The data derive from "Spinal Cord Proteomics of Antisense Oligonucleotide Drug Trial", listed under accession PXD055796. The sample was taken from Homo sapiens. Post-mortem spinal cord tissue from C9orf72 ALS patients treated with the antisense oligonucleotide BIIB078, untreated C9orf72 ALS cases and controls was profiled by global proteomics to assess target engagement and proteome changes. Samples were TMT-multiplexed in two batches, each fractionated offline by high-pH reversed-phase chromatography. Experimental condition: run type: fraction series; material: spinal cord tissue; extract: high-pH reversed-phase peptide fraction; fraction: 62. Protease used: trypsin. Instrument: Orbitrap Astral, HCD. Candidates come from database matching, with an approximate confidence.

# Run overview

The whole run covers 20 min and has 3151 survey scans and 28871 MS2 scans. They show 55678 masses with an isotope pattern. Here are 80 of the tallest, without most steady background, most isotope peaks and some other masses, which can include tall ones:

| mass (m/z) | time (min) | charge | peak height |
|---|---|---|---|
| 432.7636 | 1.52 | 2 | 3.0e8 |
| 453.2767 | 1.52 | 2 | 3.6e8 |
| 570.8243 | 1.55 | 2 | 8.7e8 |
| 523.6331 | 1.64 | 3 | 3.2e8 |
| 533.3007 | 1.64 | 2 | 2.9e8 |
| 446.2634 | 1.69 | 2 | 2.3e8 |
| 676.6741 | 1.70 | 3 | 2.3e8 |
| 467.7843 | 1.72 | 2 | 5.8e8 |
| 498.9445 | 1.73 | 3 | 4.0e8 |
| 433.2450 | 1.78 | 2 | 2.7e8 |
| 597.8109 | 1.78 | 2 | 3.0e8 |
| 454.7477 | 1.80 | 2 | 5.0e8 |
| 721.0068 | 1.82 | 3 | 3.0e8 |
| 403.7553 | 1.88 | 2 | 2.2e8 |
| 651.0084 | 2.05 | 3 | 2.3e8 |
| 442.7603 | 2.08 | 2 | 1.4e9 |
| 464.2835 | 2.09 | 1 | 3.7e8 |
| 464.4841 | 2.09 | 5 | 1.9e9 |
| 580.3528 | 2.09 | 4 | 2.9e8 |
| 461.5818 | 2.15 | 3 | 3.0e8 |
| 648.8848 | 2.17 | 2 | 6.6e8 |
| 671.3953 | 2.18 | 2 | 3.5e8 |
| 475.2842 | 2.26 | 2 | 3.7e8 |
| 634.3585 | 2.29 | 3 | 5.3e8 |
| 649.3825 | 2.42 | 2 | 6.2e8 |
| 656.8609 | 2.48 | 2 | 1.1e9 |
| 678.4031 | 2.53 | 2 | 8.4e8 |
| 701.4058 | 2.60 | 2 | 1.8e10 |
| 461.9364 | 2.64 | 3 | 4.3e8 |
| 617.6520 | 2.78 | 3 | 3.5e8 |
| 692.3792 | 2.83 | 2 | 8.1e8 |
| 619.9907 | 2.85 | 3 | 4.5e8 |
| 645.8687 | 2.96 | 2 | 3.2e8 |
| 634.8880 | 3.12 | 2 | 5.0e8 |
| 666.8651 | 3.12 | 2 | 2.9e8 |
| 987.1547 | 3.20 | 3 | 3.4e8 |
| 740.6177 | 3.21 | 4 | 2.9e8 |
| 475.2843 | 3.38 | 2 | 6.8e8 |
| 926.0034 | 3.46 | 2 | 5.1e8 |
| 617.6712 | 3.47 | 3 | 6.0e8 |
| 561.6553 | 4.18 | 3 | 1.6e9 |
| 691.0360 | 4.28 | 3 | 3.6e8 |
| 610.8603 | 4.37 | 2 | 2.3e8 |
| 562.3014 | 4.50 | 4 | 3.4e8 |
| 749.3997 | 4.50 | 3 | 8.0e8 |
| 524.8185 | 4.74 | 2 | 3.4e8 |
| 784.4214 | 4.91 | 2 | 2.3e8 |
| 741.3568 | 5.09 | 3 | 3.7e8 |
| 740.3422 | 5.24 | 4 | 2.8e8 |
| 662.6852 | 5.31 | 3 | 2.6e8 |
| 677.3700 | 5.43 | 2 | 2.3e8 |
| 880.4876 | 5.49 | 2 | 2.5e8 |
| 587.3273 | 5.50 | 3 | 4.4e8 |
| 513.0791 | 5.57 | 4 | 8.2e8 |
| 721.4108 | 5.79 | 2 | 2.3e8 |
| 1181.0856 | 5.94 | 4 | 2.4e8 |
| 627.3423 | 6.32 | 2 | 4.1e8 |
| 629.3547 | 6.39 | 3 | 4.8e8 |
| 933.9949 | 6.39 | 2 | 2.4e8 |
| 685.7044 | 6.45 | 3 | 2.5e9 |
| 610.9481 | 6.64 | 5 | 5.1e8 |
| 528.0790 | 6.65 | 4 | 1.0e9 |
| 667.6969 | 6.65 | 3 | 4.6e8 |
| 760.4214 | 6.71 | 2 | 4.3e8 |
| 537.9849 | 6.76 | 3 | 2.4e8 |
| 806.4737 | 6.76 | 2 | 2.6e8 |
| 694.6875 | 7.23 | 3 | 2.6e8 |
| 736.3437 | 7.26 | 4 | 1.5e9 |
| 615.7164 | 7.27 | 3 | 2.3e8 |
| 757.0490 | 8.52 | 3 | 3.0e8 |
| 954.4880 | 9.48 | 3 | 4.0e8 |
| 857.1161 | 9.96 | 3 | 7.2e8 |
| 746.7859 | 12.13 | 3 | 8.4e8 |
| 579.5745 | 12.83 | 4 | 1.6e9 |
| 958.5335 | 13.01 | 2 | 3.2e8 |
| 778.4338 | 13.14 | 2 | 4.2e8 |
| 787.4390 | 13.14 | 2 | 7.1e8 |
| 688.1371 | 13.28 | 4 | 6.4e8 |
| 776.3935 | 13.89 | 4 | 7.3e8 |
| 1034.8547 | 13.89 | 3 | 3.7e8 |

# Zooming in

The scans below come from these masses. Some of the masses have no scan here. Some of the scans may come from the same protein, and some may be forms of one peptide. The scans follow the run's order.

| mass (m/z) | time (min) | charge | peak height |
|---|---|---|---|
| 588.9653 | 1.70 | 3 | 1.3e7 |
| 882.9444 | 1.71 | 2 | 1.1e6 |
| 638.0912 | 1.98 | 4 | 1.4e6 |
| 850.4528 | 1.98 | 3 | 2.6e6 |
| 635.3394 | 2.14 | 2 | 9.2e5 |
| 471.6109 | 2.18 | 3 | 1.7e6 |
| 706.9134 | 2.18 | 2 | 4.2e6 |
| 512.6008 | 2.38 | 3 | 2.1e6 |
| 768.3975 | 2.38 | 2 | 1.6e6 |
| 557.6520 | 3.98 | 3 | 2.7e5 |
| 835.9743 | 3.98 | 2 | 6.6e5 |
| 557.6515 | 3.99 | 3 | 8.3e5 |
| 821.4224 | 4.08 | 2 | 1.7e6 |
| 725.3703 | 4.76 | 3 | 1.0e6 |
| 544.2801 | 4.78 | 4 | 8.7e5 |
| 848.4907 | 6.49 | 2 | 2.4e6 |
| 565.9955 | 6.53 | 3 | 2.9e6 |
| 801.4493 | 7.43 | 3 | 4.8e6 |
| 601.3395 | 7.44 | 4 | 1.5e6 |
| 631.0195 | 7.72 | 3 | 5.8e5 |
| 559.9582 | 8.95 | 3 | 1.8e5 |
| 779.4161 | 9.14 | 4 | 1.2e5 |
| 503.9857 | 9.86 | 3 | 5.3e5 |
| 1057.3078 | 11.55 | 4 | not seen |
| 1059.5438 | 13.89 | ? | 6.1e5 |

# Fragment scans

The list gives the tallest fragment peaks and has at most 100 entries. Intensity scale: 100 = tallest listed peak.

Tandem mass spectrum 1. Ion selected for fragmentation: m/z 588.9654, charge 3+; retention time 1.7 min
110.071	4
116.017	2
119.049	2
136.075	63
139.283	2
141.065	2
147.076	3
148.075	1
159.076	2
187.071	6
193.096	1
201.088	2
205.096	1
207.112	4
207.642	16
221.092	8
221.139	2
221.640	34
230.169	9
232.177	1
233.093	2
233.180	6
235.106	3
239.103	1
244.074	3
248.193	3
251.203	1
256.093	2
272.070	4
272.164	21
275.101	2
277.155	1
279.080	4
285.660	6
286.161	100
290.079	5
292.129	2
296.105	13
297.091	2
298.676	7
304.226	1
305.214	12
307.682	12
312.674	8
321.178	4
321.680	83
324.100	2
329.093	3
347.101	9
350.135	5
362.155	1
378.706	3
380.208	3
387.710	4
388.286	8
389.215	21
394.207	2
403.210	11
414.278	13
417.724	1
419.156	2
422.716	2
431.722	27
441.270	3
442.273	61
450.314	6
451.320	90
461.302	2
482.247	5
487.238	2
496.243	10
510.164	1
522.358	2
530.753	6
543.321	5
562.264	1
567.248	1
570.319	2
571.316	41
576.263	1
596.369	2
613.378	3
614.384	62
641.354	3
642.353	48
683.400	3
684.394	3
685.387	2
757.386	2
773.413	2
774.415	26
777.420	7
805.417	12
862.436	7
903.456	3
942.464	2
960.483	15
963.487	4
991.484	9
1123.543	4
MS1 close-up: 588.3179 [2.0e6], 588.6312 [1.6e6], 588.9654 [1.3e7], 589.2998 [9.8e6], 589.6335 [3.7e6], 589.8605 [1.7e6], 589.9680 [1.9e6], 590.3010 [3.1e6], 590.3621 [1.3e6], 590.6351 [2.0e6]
Candidate peptides:
- [+304.2071]-HEAYGEC[+57.0215]YK[+304.2071], 99%
Protein: Collagen alpha-2(VI) chain (COL6A2, P12110)
Ions assigned:
- 110.071: H immonium
- 136.075: Y immonium
- 159.076: int GE-CO
- 187.071: int GE
- 193.096: int YG-CO
- 201.088: int EA
- 207.112: int AY-CO
- 221.092: int YG
- 221.640: b1++
- 235.106: int AY
- 272.070: int EC[+57.0215]-H2O
- 277.155: b2-H2O++
- 286.161: b2++
- 290.079: int EC[+57.0215]
- 292.129: int AYG
- 296.105: int C[+57.0215]Y-CO
- 305.214: whole tag
- 312.674: b3-H2O++
- 321.680: b3++
- 324.100: int C[+57.0215]Y
- 329.093: int GEC[+57.0215]-H2O
- 347.101: int GEC[+57.0215]
- 350.135: int YGE
- 387.710: y3++
- 394.207: b4-H2O++
- 403.210: b4++
- 414.278: a1
- 422.716: b5-H2O++
- 431.722: b5++
- 442.273: b1
- 451.320: y1
- 487.238: b6-H2O++
- 496.243: b6++
- 510.164: int YGEC[+57.0215]
- 543.321: a2
- 567.248: b7-H2O++
- 571.316: b2
- 576.263: b7++
- 596.369: y2-H2O
- 614.384: y2
- 642.353: b3
- 757.386: y3-NH3
- 774.415: y3
- 777.420: a4
- 805.417: b4
- 862.436: b5
- 903.456: y4
- 942.464: y5-H2O
- 960.483: y5
- 963.487: a6
- 991.484: b6
- 1123.543: y6

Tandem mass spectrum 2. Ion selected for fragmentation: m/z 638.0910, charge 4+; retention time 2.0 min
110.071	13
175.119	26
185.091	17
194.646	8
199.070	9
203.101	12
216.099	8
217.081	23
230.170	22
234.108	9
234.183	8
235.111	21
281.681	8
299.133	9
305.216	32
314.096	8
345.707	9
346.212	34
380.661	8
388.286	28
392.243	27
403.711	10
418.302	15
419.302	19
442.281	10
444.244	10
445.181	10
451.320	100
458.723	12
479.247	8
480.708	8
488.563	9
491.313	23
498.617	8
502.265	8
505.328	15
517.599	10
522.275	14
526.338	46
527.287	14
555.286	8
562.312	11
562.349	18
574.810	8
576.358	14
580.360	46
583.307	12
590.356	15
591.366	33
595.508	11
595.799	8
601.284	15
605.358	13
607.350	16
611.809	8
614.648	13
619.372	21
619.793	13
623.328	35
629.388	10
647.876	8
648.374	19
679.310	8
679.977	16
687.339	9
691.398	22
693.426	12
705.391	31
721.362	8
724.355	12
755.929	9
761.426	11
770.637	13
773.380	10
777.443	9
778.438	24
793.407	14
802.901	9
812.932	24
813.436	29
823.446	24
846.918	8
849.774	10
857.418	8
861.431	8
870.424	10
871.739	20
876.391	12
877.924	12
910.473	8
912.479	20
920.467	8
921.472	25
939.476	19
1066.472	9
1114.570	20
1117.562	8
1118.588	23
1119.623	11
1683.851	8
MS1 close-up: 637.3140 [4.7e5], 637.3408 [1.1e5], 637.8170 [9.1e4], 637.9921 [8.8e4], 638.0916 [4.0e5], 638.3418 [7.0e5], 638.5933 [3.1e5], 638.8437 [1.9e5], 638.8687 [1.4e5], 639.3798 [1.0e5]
Candidate peptides:
- [+304.2071]-SVAGK[+304.2071]EDNTDTDQEK[+304.2071], 99%
Protein: Kinesin-like protein KIF21A (KIF21A, Q7Z4S6)
Ions assigned:
- 281.681: y2-H2O++
- 305.216: whole tag
- 345.707: y3-H2O++
- 392.243: b1
- 403.711: y4-NH3++
- 451.320: y1
- 491.313: b2
- 526.338: b5++
- 562.349: b3
- 580.360: y2
- 619.372: b4
- 648.374: b7++
- 691.398: y3-NH3
- 705.391: b8++
- 755.929: b9++
- 813.436: b10++
- 823.446: y4
- 912.479: b12-H2O++
- 921.472: b12++

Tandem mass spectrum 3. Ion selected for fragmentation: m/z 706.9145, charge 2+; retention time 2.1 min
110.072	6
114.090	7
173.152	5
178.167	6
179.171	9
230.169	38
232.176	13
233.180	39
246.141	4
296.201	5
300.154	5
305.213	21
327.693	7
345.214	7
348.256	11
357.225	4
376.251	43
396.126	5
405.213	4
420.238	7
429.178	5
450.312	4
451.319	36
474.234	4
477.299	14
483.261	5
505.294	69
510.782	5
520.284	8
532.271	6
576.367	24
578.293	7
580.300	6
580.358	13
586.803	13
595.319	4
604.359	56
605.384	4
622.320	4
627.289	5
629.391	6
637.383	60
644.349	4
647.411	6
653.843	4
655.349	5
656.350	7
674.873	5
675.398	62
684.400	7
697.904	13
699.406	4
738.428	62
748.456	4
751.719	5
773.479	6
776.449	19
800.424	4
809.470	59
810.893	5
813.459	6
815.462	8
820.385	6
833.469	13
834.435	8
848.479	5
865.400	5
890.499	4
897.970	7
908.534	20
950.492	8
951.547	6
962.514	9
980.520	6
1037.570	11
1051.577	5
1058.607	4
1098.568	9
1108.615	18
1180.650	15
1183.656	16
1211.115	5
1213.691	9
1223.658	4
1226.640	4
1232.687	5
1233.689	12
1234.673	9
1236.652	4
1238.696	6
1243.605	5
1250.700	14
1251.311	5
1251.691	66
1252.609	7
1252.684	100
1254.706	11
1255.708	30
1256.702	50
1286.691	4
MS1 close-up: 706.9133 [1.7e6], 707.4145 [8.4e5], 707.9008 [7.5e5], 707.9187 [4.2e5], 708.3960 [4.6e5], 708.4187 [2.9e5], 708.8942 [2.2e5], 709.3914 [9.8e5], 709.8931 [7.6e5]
Candidate peptides:
- [+304.2071]-AEVATGEK[+304.2071], 45%
- [+304.2071]-AVEATGEK[+304.2071], 30%
- something unlisted, 25%
The peaks leave doubt about the order of one residue pair.
Ions assigned (best match):
- 300.154: int EVA
- 305.213: whole tag
- 348.256: a1
- 376.251: b1
- 451.319: y1
- 477.299: a2
- 505.294: b2
- 510.782: y7-NH3++
- 576.367: a3
- 580.358: y2
- 604.359: b3
- 637.383: y3
- 675.398: b4
- 697.904: prec-H2O++
- 738.428: y4
- 748.456: a5
- 776.449: b5
- 809.470: y5
- 815.462: b6-H2O
- 833.469: b6
- 908.534: y6
- 962.514: b7
- 1037.570: y7

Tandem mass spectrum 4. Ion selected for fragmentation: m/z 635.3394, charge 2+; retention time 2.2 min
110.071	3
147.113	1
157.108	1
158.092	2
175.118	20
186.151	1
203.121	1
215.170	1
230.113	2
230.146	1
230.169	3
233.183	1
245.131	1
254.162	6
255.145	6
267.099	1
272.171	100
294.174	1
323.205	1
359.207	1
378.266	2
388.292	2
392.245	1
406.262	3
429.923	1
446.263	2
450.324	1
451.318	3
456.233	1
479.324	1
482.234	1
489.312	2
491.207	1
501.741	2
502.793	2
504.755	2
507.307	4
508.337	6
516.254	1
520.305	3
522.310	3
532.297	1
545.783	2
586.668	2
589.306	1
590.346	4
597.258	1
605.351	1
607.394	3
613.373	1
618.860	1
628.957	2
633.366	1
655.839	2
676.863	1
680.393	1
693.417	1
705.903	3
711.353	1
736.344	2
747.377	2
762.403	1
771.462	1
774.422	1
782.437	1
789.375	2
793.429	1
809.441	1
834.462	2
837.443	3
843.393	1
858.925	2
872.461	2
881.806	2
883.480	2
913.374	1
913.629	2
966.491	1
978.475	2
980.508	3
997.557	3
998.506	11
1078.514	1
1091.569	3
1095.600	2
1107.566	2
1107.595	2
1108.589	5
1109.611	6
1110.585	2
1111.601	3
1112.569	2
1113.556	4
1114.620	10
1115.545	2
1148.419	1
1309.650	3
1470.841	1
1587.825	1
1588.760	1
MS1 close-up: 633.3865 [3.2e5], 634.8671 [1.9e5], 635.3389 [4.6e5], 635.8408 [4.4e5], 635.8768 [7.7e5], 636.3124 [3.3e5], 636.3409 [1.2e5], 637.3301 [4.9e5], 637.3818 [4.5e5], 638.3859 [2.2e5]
Candidate peptides:
- [+304.2071]-TTQFTDPR, 95%
Protein: E3 ubiquitin-protein ligase SMURF1 (SMURF1, Q9HCE7) (or a close relative)
Ions assigned:
- 157.108: y1-H2O
- 158.092: y1-NH3
- 175.118: y1
- 230.113: int TQ
- 254.162: y2-H2O
- 255.145: y2-NH3
- 272.171: y2
- 378.266: a1
- 406.262: b1
- 507.307: b2
- 782.437: b4
- 883.480: b5
- 998.506: b6

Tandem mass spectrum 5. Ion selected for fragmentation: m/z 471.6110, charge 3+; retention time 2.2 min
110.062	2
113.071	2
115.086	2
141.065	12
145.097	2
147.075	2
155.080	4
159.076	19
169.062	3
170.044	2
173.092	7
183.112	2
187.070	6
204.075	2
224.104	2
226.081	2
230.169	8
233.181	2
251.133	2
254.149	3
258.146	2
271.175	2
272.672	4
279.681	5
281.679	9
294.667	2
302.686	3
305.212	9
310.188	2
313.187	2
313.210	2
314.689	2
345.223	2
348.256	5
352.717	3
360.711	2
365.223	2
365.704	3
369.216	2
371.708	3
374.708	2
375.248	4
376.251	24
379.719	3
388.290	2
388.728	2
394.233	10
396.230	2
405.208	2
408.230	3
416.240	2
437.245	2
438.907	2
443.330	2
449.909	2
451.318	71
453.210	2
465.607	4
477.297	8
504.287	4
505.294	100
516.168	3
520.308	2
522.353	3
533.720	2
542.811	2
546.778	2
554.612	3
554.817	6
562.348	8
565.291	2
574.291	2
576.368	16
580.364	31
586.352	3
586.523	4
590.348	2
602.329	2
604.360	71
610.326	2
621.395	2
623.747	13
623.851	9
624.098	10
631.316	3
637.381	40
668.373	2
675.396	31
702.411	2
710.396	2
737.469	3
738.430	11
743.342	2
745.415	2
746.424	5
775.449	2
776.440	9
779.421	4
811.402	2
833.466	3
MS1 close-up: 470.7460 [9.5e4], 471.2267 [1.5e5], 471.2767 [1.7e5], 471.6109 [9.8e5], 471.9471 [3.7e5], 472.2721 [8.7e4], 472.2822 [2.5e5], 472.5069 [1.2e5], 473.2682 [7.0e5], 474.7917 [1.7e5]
Candidate peptides:
- [+304.2071]-AVEATGEK[+304.2071], 95%
Protein: Protein UXT (UXT, Q9UBK9)
Ions assigned:
- 141.065: int TG-H2O
- 145.097: int AT-CO
- 155.080: int AT-H2O
- 159.076: int TG
- 169.062: int GE-H2O
- 173.092: int AT
- 187.070: int GE
- 281.679: y2-H2O++
- 305.212: whole tag
- 310.188: y3-H2O++
- 348.256: a1
- 360.711: y4-H2O++
- 376.251: b1
- 396.230: y5-H2O++
- 451.318: y1
- 465.607: prec-H2O+++
- 562.348: y2-H2O
- 576.368: a3
- 580.364: y2
- 586.352: b3-H2O
- 604.360: b3
- 637.381: y3
- 675.396: b4
- 738.430: y4
- 776.440: b5
- 833.466: b6

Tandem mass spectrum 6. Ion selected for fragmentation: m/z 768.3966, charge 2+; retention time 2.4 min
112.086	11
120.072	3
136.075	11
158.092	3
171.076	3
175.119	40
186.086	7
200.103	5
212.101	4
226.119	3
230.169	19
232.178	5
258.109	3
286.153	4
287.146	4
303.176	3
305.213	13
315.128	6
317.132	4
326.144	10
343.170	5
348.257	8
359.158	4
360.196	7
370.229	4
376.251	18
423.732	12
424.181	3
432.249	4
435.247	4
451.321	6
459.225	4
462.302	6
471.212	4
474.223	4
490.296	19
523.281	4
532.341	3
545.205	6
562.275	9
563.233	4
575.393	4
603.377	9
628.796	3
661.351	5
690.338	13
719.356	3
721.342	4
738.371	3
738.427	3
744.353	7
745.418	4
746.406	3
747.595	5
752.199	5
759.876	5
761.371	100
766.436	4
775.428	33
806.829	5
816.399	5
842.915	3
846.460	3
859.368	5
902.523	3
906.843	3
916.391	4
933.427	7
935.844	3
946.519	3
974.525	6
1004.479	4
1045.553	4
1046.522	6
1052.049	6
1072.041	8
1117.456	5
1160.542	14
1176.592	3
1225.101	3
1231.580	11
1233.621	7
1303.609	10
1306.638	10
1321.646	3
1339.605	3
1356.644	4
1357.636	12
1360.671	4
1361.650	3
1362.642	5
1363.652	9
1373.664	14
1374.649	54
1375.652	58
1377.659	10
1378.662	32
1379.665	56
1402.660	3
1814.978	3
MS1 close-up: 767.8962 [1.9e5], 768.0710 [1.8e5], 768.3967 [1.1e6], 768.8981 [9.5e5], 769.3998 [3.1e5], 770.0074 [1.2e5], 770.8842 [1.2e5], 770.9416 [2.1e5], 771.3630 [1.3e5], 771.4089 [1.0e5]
Candidate peptides:
- [+304.2071]-ANIGDAQAMGQR, 99%
Protein: Alanine aminotransferase 1 (GPT, P24298)
Ions assigned:
- 112.086: R-NH3 immonium
- 158.092: y1-NH3
- 175.119: y1
- 286.153: y2-NH3
- 303.176: y2
- 305.213: whole tag
- 315.128: int DAQ
- 343.170: y3-NH3
- 348.257: a1
- 360.196: y3
- 376.251: b1
- 462.302: a2
- 490.296: b2
- 562.275: y5
- 575.393: a3
- 603.377: b3
- 690.338: y6
- 744.353: y7-NH3
- 759.876: prec-NH3++
- 761.371: y7
- 775.428: b5
- 846.460: b6
- 859.368: y8-NH3
- 916.391: y9-NH3
- 933.427: y9
- 974.525: b7
- 1045.553: b8
- 1046.522: y10
- 1160.542: y11
- 1176.592: b9
- 1233.621: b10

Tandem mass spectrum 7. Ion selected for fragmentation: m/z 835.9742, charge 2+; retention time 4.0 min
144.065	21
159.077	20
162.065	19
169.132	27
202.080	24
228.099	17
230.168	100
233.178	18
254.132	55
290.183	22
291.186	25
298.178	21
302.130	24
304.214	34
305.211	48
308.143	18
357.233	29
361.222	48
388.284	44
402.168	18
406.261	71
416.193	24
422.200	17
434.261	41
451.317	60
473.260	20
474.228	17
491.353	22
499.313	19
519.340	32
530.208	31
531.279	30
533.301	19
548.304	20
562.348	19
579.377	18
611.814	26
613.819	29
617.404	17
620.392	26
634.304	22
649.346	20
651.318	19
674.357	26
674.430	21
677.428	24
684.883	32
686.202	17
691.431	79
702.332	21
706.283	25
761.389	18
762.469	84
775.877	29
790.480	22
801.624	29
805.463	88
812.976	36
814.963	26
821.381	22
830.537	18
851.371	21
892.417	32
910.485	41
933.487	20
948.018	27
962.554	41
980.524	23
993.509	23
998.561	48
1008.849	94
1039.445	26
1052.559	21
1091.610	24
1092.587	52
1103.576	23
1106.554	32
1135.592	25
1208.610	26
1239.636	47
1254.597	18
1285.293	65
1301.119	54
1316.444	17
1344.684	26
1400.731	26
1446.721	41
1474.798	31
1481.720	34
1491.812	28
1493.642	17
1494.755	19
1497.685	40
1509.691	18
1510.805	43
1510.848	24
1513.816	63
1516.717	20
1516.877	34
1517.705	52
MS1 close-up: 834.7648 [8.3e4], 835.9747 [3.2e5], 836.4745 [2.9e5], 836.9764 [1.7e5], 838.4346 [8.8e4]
Candidate peptides:
- [+304.2071]-TLTAAAEEEK[+304.2071], 99%
Protein: A-kinase anchor protein 12 (AKAP12, Q02952)
Ions assigned:
- 406.261: b1
- 451.317: y1
- 491.353: a2
- 519.340: b2
- 562.348: y2-H2O
- 620.392: b3
- 691.431: b4
- 762.469: b5
- 962.554: b7
- 980.524: y6
- 1091.610: b8
- 1135.592: y8-NH3

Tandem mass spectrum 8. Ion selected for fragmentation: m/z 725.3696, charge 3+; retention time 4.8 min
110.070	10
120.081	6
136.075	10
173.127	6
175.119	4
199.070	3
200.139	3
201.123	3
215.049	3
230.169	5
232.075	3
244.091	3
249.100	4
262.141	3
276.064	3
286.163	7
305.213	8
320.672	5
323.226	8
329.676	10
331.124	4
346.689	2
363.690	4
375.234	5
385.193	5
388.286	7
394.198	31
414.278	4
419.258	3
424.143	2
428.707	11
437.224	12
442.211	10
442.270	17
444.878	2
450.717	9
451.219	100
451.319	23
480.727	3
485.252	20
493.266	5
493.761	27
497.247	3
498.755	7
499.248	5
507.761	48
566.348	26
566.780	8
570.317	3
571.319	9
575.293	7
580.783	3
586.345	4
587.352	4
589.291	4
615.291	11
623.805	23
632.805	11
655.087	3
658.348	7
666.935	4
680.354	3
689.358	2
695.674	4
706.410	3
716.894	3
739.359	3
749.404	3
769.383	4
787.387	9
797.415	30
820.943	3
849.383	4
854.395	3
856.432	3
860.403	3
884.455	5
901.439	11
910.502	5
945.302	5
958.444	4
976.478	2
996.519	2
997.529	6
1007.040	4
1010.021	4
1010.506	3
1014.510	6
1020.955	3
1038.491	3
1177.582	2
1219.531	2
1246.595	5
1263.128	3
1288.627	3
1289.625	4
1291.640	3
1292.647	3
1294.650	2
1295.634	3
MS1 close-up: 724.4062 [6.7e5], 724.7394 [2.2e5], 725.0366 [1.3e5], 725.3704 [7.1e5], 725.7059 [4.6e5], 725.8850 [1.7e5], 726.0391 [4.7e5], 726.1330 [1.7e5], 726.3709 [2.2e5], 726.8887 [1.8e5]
Candidate peptides:
- [+304.2071]-HESENLYSIAC[+57.0215]DK[+304.2071], 99%
Protein: Collagen alpha-2(VI) chain (COL6A2, P12110)
Ions assigned:
- 110.070: H immonium
- 136.075: Y immonium
- 173.127: int SI-CO
- 201.123: int SI
- 232.075: int AC[+57.0215]
- 244.091: int EN
- 276.064: int C[+57.0215]D
- 286.163: b2++
- 305.213: whole tag
- 320.672: b3-H2O++
- 329.676: b3++
- 331.124: int SEN
- 363.690: y3++
- 385.193: b4-H2O++
- 394.198: b4++
- 414.278: a1
- 442.211: b5-H2O++
- 442.270: b1
- 451.219: b5++
- 451.319: y1
- 498.755: b6-H2O++
- 499.248: b6-NH3++
- 507.761: b6++
- 566.348: y2
- 571.319: b2
- 580.783: b7-NH3++
- 589.291: b7++
- 623.805: b8-H2O++
- 632.805: b8++
- 658.348: b3
- 680.354: b9-H2O++
- 689.358: b9++
- 769.383: b4-H2O
- 787.387: b4
- 797.415: y4
- 901.439: b5
- 910.502: y5
- 996.519: b6-H2O
- 997.529: y6
- 1014.510: b6
- 1177.582: b7
- 1246.595: b8-H2O

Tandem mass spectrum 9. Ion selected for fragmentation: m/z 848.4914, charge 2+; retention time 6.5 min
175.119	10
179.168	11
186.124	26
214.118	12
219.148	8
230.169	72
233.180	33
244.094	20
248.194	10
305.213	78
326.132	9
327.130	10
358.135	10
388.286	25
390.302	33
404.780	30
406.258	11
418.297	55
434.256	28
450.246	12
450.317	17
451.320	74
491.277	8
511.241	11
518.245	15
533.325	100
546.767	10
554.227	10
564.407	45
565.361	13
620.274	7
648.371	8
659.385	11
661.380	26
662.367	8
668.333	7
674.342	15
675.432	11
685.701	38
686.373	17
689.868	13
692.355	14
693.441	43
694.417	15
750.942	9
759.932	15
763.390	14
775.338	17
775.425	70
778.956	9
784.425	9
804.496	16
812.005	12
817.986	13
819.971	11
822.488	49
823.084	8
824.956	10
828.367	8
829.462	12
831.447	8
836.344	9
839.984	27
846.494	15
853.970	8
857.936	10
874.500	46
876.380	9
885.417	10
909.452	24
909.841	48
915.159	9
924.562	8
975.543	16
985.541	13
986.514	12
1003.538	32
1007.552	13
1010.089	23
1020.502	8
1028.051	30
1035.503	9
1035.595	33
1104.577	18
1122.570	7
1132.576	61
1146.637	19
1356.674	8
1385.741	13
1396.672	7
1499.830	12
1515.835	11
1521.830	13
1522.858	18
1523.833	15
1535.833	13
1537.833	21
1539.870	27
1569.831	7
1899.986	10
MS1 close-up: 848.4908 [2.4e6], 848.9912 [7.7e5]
Candidate peptides:
- [+304.2071]-IDQNVEELK[+304.2071], 99%
Protein: Apolipoprotein A-IV (APOA4, P06727)
Ions assigned:
- 305.213: whole tag
- 358.135: int DQN
- 390.302: a1
- 418.297: b1
- 451.320: y1
- 533.325: b2
- 564.407: y2
- 661.380: b3
- 675.432: y3-H2O
- 693.441: y3
- 775.425: b4
- 822.488: y4
- 839.984: prec-NH3++
- 846.494: a5
- 874.500: b5
- 975.543: a6
- 986.514: b6-NH3
- 1003.538: b6
- 1035.595: y6
- 1104.577: a7
- 1132.576: b7
- 1146.637: y7-NH3

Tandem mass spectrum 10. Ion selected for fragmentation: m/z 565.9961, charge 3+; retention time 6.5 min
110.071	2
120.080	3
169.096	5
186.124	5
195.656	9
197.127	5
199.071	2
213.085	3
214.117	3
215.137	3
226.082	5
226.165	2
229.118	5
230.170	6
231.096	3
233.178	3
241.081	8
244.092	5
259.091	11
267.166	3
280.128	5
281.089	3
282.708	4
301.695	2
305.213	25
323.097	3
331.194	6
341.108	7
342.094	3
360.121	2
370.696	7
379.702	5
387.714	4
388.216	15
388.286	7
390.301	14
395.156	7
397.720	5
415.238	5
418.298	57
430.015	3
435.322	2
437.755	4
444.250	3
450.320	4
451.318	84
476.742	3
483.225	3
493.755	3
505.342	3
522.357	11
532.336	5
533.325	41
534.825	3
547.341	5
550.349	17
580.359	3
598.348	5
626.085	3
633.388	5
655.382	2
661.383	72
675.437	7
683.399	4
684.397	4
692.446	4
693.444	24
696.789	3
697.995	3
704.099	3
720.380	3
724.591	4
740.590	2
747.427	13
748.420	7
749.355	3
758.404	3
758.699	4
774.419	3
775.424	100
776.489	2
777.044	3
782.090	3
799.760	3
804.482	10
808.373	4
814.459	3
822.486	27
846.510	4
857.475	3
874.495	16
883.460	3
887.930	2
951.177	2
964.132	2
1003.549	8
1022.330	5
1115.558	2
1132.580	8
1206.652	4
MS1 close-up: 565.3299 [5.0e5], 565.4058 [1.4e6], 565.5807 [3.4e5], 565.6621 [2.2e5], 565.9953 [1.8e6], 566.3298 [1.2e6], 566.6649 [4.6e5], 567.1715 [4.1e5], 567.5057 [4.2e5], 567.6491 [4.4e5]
Same neutral mass as scan 9, in a different charge state and at about the same time. Recurring here: that scan's b3, b4, b5, b6, b7, y1, y3 and y4.
Candidate peptides:
- [+304.2071]-IDQNVEELK[+304.2071], 99%
Protein: Apolipoprotein A-IV (APOA4, P06727)
Ions assigned:
- 186.124: int NV-CO
- 214.117: int NV
- 226.165: y1++
- 229.118: int VE
- 231.096: int EE-CO
- 241.081: int EE-H2O
- 244.092: int DQ
- 259.091: int EE
- 282.708: y2++
- 305.213: whole tag
- 390.301: a1
- 418.298: b1
- 451.318: y1
- 533.325: b2
- 633.388: a3
- 661.383: b3
- 675.437: y3-H2O
- 693.444: y3
- 747.427: a4
- 758.404: b4-NH3
- 775.424: b4
- 804.482: y4-H2O
- 822.486: y4
- 857.475: b5-NH3
- 874.495: b5
- 1003.549: b6
- 1115.558: b7-NH3
- 1132.580: b7

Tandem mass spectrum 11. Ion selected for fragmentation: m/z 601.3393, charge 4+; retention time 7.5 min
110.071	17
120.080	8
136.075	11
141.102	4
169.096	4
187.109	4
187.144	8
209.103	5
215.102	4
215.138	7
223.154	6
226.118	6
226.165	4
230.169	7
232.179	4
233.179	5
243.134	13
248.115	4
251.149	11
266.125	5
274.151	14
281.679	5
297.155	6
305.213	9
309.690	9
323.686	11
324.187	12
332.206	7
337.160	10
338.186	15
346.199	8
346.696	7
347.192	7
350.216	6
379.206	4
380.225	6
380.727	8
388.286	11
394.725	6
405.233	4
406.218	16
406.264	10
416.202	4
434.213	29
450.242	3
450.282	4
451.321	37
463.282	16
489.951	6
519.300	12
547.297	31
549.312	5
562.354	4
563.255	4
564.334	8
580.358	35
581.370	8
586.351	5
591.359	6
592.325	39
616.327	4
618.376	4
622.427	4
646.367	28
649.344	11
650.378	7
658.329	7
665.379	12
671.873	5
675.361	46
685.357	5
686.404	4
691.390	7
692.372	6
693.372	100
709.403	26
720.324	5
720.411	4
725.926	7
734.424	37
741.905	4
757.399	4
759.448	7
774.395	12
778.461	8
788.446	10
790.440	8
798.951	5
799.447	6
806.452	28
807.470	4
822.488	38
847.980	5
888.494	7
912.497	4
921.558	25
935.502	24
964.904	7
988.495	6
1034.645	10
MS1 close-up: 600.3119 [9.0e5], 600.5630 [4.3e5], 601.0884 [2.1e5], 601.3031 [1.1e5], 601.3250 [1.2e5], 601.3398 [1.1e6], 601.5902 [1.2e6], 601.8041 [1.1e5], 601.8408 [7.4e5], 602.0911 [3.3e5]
Candidate peptides:
- [+304.2071]-TGETLEPAGAHLVLEEK[+304.2071], 99%
Protein: A-kinase anchor protein 12 (AKAP12, Q02952)
Ions assigned:
- 110.071: H immonium
- 141.102: int PA-CO
- 169.096: int PA
- 187.144: int TL-CO
- 209.103: int AH
- 215.138: int TL
- 223.154: int HL-CO
- 226.118: int PAG
- 226.165: y1++
- 243.134: int LE
- 251.149: int HL
- 266.125: int GAH
- 281.679: y2-H2O++
- 297.155: int PAGA
- 305.213: whole tag
- 337.160: int AGAH
- 346.199: y3-H2O++
- 346.696: y3-NH3++
- 350.216: int HLV
- 379.206: int GAHL
- 406.264: b1
- 434.213: int PAGAH
- 451.321: y1
- 463.282: b2
- 489.951: y11+++
- 547.297: int PAGAHL
- 562.354: y2-H2O
- 564.334: a3
- 580.358: y2
- 586.351: y7++
- 592.325: b3
- 650.378: y9++
- 665.379: a4
- 675.361: b4-H2O
- 691.390: y3-H2O
- 692.372: y3-NH3
- 693.372: b4
- 709.403: y3
- 725.926: y11-NH3++
- 734.424: y11++
- 778.461: a5
- 788.446: b5-H2O
- 790.440: y12-NH3++
- 798.951: y12++
- 799.447: y12++ 13C
- 806.452: b5
- 822.488: y4
- 921.558: y5
- 935.502: b6
- 1034.645: y6

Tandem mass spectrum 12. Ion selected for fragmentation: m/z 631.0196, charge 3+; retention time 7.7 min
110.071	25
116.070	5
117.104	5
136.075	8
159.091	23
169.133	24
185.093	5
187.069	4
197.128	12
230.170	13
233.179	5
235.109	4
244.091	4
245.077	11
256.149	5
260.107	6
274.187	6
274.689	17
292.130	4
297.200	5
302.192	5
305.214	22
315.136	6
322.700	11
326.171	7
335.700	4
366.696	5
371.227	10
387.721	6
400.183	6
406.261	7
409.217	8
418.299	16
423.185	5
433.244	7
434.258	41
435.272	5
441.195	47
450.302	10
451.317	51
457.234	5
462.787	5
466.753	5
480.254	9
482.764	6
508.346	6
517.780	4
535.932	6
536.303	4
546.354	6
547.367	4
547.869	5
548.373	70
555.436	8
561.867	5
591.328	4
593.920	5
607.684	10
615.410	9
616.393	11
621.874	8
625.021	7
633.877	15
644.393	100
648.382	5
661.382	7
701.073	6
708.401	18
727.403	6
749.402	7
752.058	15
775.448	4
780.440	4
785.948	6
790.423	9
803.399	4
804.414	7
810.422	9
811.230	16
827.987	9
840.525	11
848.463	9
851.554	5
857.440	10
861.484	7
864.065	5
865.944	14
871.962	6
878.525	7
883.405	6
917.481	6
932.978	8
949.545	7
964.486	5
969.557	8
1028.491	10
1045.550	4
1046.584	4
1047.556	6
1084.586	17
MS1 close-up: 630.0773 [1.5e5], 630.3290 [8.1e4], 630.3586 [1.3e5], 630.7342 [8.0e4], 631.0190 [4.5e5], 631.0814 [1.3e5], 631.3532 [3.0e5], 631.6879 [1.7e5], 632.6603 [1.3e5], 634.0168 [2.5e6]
Candidate peptides:
- [+304.2071]-EPLPVEDVC[+57.0215]PK[+304.2071], 99%
Protein: A-kinase anchor protein 1, mitochondrial (AKAP1, Q92667)
Ions assigned:
- 274.689: y2++
- 305.214: whole tag
- 326.171: int PVE
- 406.261: a1
- 434.258: b1
- 441.195: int PVED
- 451.317: y1
- 548.373: y2
- 616.393: a3
- 625.021: prec-H2O+++
- 644.393: b3
- 708.401: y3
- 840.525: b5
- 969.557: b6
- 1084.586: b7

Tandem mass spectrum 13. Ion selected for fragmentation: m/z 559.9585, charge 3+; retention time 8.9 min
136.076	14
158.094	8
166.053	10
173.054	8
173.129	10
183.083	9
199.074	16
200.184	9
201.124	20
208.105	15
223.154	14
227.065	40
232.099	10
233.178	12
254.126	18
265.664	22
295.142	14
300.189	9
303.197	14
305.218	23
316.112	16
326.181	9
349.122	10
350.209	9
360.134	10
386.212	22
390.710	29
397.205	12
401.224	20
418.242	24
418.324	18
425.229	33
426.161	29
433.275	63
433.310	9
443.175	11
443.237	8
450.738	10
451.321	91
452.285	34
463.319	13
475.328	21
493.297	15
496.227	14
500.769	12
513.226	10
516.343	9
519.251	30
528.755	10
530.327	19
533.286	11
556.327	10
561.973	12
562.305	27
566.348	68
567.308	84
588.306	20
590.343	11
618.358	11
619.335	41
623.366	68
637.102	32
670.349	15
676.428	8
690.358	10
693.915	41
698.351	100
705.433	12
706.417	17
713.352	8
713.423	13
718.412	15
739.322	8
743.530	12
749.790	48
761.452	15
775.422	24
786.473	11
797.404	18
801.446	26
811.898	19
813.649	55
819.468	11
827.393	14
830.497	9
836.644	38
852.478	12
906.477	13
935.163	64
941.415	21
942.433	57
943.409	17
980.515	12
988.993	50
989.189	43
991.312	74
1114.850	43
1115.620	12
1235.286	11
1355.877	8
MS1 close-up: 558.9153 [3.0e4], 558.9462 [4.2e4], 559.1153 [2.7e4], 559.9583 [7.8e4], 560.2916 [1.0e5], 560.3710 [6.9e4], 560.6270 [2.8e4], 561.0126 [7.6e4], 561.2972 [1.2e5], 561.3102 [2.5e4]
Candidate peptides:
- [+304.2071]-FDMEDLGDK[+304.2071], 99%
Protein: CDGSH iron-sulfur domain-containing protein 1 (CISD1, Q9NZ45)
Ions assigned:
- 433.310: y1-H2O
- 451.321: y1
- 452.285: b1
- 566.348: y2
- 567.308: b2
- 623.366: y3
- 670.349: a3
- 698.351: b3
- 827.393: b4
- 942.433: b5
- 980.515: y6

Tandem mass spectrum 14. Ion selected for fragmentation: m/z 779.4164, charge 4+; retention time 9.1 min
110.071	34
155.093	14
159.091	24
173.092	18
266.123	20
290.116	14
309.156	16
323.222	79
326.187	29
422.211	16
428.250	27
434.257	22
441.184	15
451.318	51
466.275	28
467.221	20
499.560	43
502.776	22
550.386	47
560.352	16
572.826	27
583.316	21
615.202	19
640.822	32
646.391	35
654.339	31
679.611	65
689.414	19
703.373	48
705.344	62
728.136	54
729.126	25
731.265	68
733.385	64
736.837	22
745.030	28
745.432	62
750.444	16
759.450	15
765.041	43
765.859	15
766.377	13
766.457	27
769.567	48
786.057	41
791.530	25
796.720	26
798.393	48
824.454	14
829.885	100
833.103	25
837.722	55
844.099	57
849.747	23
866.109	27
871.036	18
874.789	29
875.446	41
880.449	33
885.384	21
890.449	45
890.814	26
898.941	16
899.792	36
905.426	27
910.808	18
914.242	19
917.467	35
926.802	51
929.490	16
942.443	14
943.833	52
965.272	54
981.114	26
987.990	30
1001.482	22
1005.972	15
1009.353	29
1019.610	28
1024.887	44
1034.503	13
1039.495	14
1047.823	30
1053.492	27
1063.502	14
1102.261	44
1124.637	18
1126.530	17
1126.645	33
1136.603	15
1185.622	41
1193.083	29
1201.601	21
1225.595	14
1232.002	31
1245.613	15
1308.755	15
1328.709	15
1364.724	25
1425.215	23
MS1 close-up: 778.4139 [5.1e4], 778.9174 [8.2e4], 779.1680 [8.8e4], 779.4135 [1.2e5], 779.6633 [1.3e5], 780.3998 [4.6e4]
Candidate peptides:
- [+304.2071]-EAALWEMEEHQLQERHQLVK[+304.2071] with an M+2 precursor, 85%
- something unlisted, 15%
Protein: Serine/threonine-protein kinase 10 (STK10, O94804)
Ions assigned:
- 110.071: H immonium
- 159.091: W immonium
- 434.257: b1
- 451.318: y1
- 550.386: y2
- 689.414: b4
- 765.859: b10++
- 791.530: y4
- 829.885: b11++
- 1005.972: b14-H2O++
- 1225.595: b17++

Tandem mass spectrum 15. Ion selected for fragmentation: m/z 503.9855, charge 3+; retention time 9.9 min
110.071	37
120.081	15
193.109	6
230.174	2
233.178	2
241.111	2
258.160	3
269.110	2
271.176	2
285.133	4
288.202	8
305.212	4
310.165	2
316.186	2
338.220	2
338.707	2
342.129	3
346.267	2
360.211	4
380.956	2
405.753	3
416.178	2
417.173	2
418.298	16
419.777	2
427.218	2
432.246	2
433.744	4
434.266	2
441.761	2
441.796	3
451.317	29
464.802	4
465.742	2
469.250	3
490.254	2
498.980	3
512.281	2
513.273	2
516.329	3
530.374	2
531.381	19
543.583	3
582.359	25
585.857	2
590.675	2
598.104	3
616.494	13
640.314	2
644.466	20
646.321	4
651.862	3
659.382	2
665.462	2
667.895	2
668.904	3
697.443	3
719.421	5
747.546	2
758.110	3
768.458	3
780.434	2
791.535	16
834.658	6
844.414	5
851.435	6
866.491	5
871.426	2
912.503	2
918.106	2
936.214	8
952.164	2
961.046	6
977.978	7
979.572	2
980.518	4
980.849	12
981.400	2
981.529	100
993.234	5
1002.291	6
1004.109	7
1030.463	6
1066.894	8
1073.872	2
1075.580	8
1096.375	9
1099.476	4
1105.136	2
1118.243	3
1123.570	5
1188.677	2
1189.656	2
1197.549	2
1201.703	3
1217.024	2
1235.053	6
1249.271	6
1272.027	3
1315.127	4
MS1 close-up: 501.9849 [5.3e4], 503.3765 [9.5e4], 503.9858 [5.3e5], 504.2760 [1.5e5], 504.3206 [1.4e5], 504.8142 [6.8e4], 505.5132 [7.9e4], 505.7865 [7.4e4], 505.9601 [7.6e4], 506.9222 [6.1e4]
Candidate peptides:
- [+304.2071]-ILLFHMK[+304.2071], 95%
Protein: Collagen alpha-2(VI) chain (COL6A2, P12110) (or a close relative)
Ions assigned:
- 110.071: H immonium
- 120.081: F immonium
- 305.212: whole tag
- 360.211: y3++
- 418.298: b1
- 433.744: y4++
- 451.317: y1
- 464.802: b5++
- 531.381: b2
- 582.359: y2
- 644.466: b3
- 719.421: y3
- 791.535: b4
- 866.491: y4
- 979.572: y5

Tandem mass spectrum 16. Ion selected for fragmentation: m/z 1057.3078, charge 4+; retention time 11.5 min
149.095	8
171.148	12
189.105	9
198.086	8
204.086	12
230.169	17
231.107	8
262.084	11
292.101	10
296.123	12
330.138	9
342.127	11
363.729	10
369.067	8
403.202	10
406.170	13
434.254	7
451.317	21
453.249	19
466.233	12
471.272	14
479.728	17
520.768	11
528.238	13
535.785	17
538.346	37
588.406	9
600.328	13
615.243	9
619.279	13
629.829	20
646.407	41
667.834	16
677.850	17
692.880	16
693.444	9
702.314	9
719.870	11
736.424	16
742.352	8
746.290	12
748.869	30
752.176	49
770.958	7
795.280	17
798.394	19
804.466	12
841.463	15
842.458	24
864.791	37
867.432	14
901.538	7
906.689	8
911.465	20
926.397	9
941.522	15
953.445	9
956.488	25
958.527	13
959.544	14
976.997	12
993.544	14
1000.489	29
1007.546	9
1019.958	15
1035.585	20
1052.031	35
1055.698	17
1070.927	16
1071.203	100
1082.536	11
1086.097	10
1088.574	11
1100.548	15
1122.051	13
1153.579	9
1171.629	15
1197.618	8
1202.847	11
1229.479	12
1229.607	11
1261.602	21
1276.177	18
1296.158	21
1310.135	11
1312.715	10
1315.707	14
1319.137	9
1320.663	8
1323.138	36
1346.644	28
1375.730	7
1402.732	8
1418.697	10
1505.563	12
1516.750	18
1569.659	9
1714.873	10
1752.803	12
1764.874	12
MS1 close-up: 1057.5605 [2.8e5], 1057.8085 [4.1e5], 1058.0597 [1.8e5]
Candidate peptides:
- [+304.2071]-VELPSEEQVSGSQGPSEEK[+304.2071]PAPLATEVFDEK[+304.2071], 90%
Protein: A-kinase anchor protein 12 (AKAP12, Q02952)
Ions assigned:
- 451.317: y1
- 471.272: y5++
- 535.785: y6++
- 646.407: b3
- 842.458: y4
- 941.522: y5
- 956.488: y30++++
- 959.544: b6
- 1088.574: b7
- 1315.707: b9
- 1375.730: y20-NH3++
- 1402.732: b10

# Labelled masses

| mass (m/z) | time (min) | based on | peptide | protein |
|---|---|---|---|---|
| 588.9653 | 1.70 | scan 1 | [+304.2071]-HEAYGEC[+57.0215]YK[+304.2071] | COL6A2 |
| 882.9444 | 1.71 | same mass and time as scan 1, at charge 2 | [+304.2071]-HEAYGEC[+57.0215]YK[+304.2071] | COL6A2 |
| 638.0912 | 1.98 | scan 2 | [+304.2071]-SVAGK[+304.2071]EDNTDTDQEK[+304.2071] | KIF21A |
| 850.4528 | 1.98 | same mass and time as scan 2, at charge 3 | [+304.2071]-SVAGK[+304.2071]EDNTDTDQEK[+304.2071] | KIF21A |
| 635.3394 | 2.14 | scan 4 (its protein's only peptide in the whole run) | [+304.2071]-TTQFTDPR | SMURF1 (or a close relative) (rests on one peptide) |
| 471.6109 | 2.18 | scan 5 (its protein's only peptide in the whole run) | [+304.2071]-AVEATGEK[+304.2071] | UXT (rests on one peptide) |
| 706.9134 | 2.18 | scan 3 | [+304.2071]-AEVATGEK[+304.2071] (only a guess) | - |
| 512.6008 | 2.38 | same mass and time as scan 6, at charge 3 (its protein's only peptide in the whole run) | [+304.2071]-ANIGDAQAMGQR | GPT (rests on one peptide) |
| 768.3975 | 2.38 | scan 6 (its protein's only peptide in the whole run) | [+304.2071]-ANIGDAQAMGQR | GPT (rests on one peptide) |
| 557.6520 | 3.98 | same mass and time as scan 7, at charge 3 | [+304.2071]-TLTAAAEEEK[+304.2071] | AKAP12 |
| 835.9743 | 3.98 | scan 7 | [+304.2071]-TLTAAAEEEK[+304.2071] | AKAP12 |
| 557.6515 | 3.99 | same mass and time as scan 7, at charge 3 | [+304.2071]-TLTAAAEEEK[+304.2071] | AKAP12 |
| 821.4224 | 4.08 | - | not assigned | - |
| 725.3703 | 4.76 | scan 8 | [+304.2071]-HESENLYSIAC[+57.0215]DK[+304.2071] | COL6A2 |
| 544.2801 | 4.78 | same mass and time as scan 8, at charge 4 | [+304.2071]-HESENLYSIAC[+57.0215]DK[+304.2071] | COL6A2 |
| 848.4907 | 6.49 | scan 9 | [+304.2071]-IDQNVEELK[+304.2071] | APOA4 |
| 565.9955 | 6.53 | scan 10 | [+304.2071]-IDQNVEELK[+304.2071] | APOA4 |
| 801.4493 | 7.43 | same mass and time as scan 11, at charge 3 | [+304.2071]-TGETLEPAGAHLVLEEK[+304.2071] | AKAP12 |
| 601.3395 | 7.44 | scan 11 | [+304.2071]-TGETLEPAGAHLVLEEK[+304.2071] | AKAP12 |
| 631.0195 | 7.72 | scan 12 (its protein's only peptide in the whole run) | [+304.2071]-EPLPVEDVC[+57.0215]PK[+304.2071] | AKAP1 (rests on one peptide) |
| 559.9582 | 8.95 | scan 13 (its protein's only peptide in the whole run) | [+304.2071]-FDMEDLGDK[+304.2071] | CISD1 (rests on one peptide) |
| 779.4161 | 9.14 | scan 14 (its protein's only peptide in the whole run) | [+304.2071]-EAALWEMEEHQLQERHQLVK[+304.2071] with an M+2 precursor | STK10 (rests on one peptide) |
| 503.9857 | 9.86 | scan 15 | [+304.2071]-ILLFHMK[+304.2071] | COL6A2 (or a close relative) |
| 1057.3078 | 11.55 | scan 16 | [+304.2071]-VELPSEEQVSGSQGPSEEK[+304.2071]PAPLATEVFDEK[+304.2071] | AKAP12 |
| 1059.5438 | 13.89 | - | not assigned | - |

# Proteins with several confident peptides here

- Scans 1, 8 and 15: 3 peptides of Collagen alpha-2(VI) chain (COL6A2, P12110). These scans cover residues 65-71, 240-248 and 767-779 of its 1019 residues. 1 of the peptides could also come from a close relative.
- Scans 7, 11 and 16: 3 peptides of A-kinase anchor protein 12 (AKAP12, Q02952). These scans cover residues 377-407, 1420-1429 and 1440-1456 of its 1782 residues.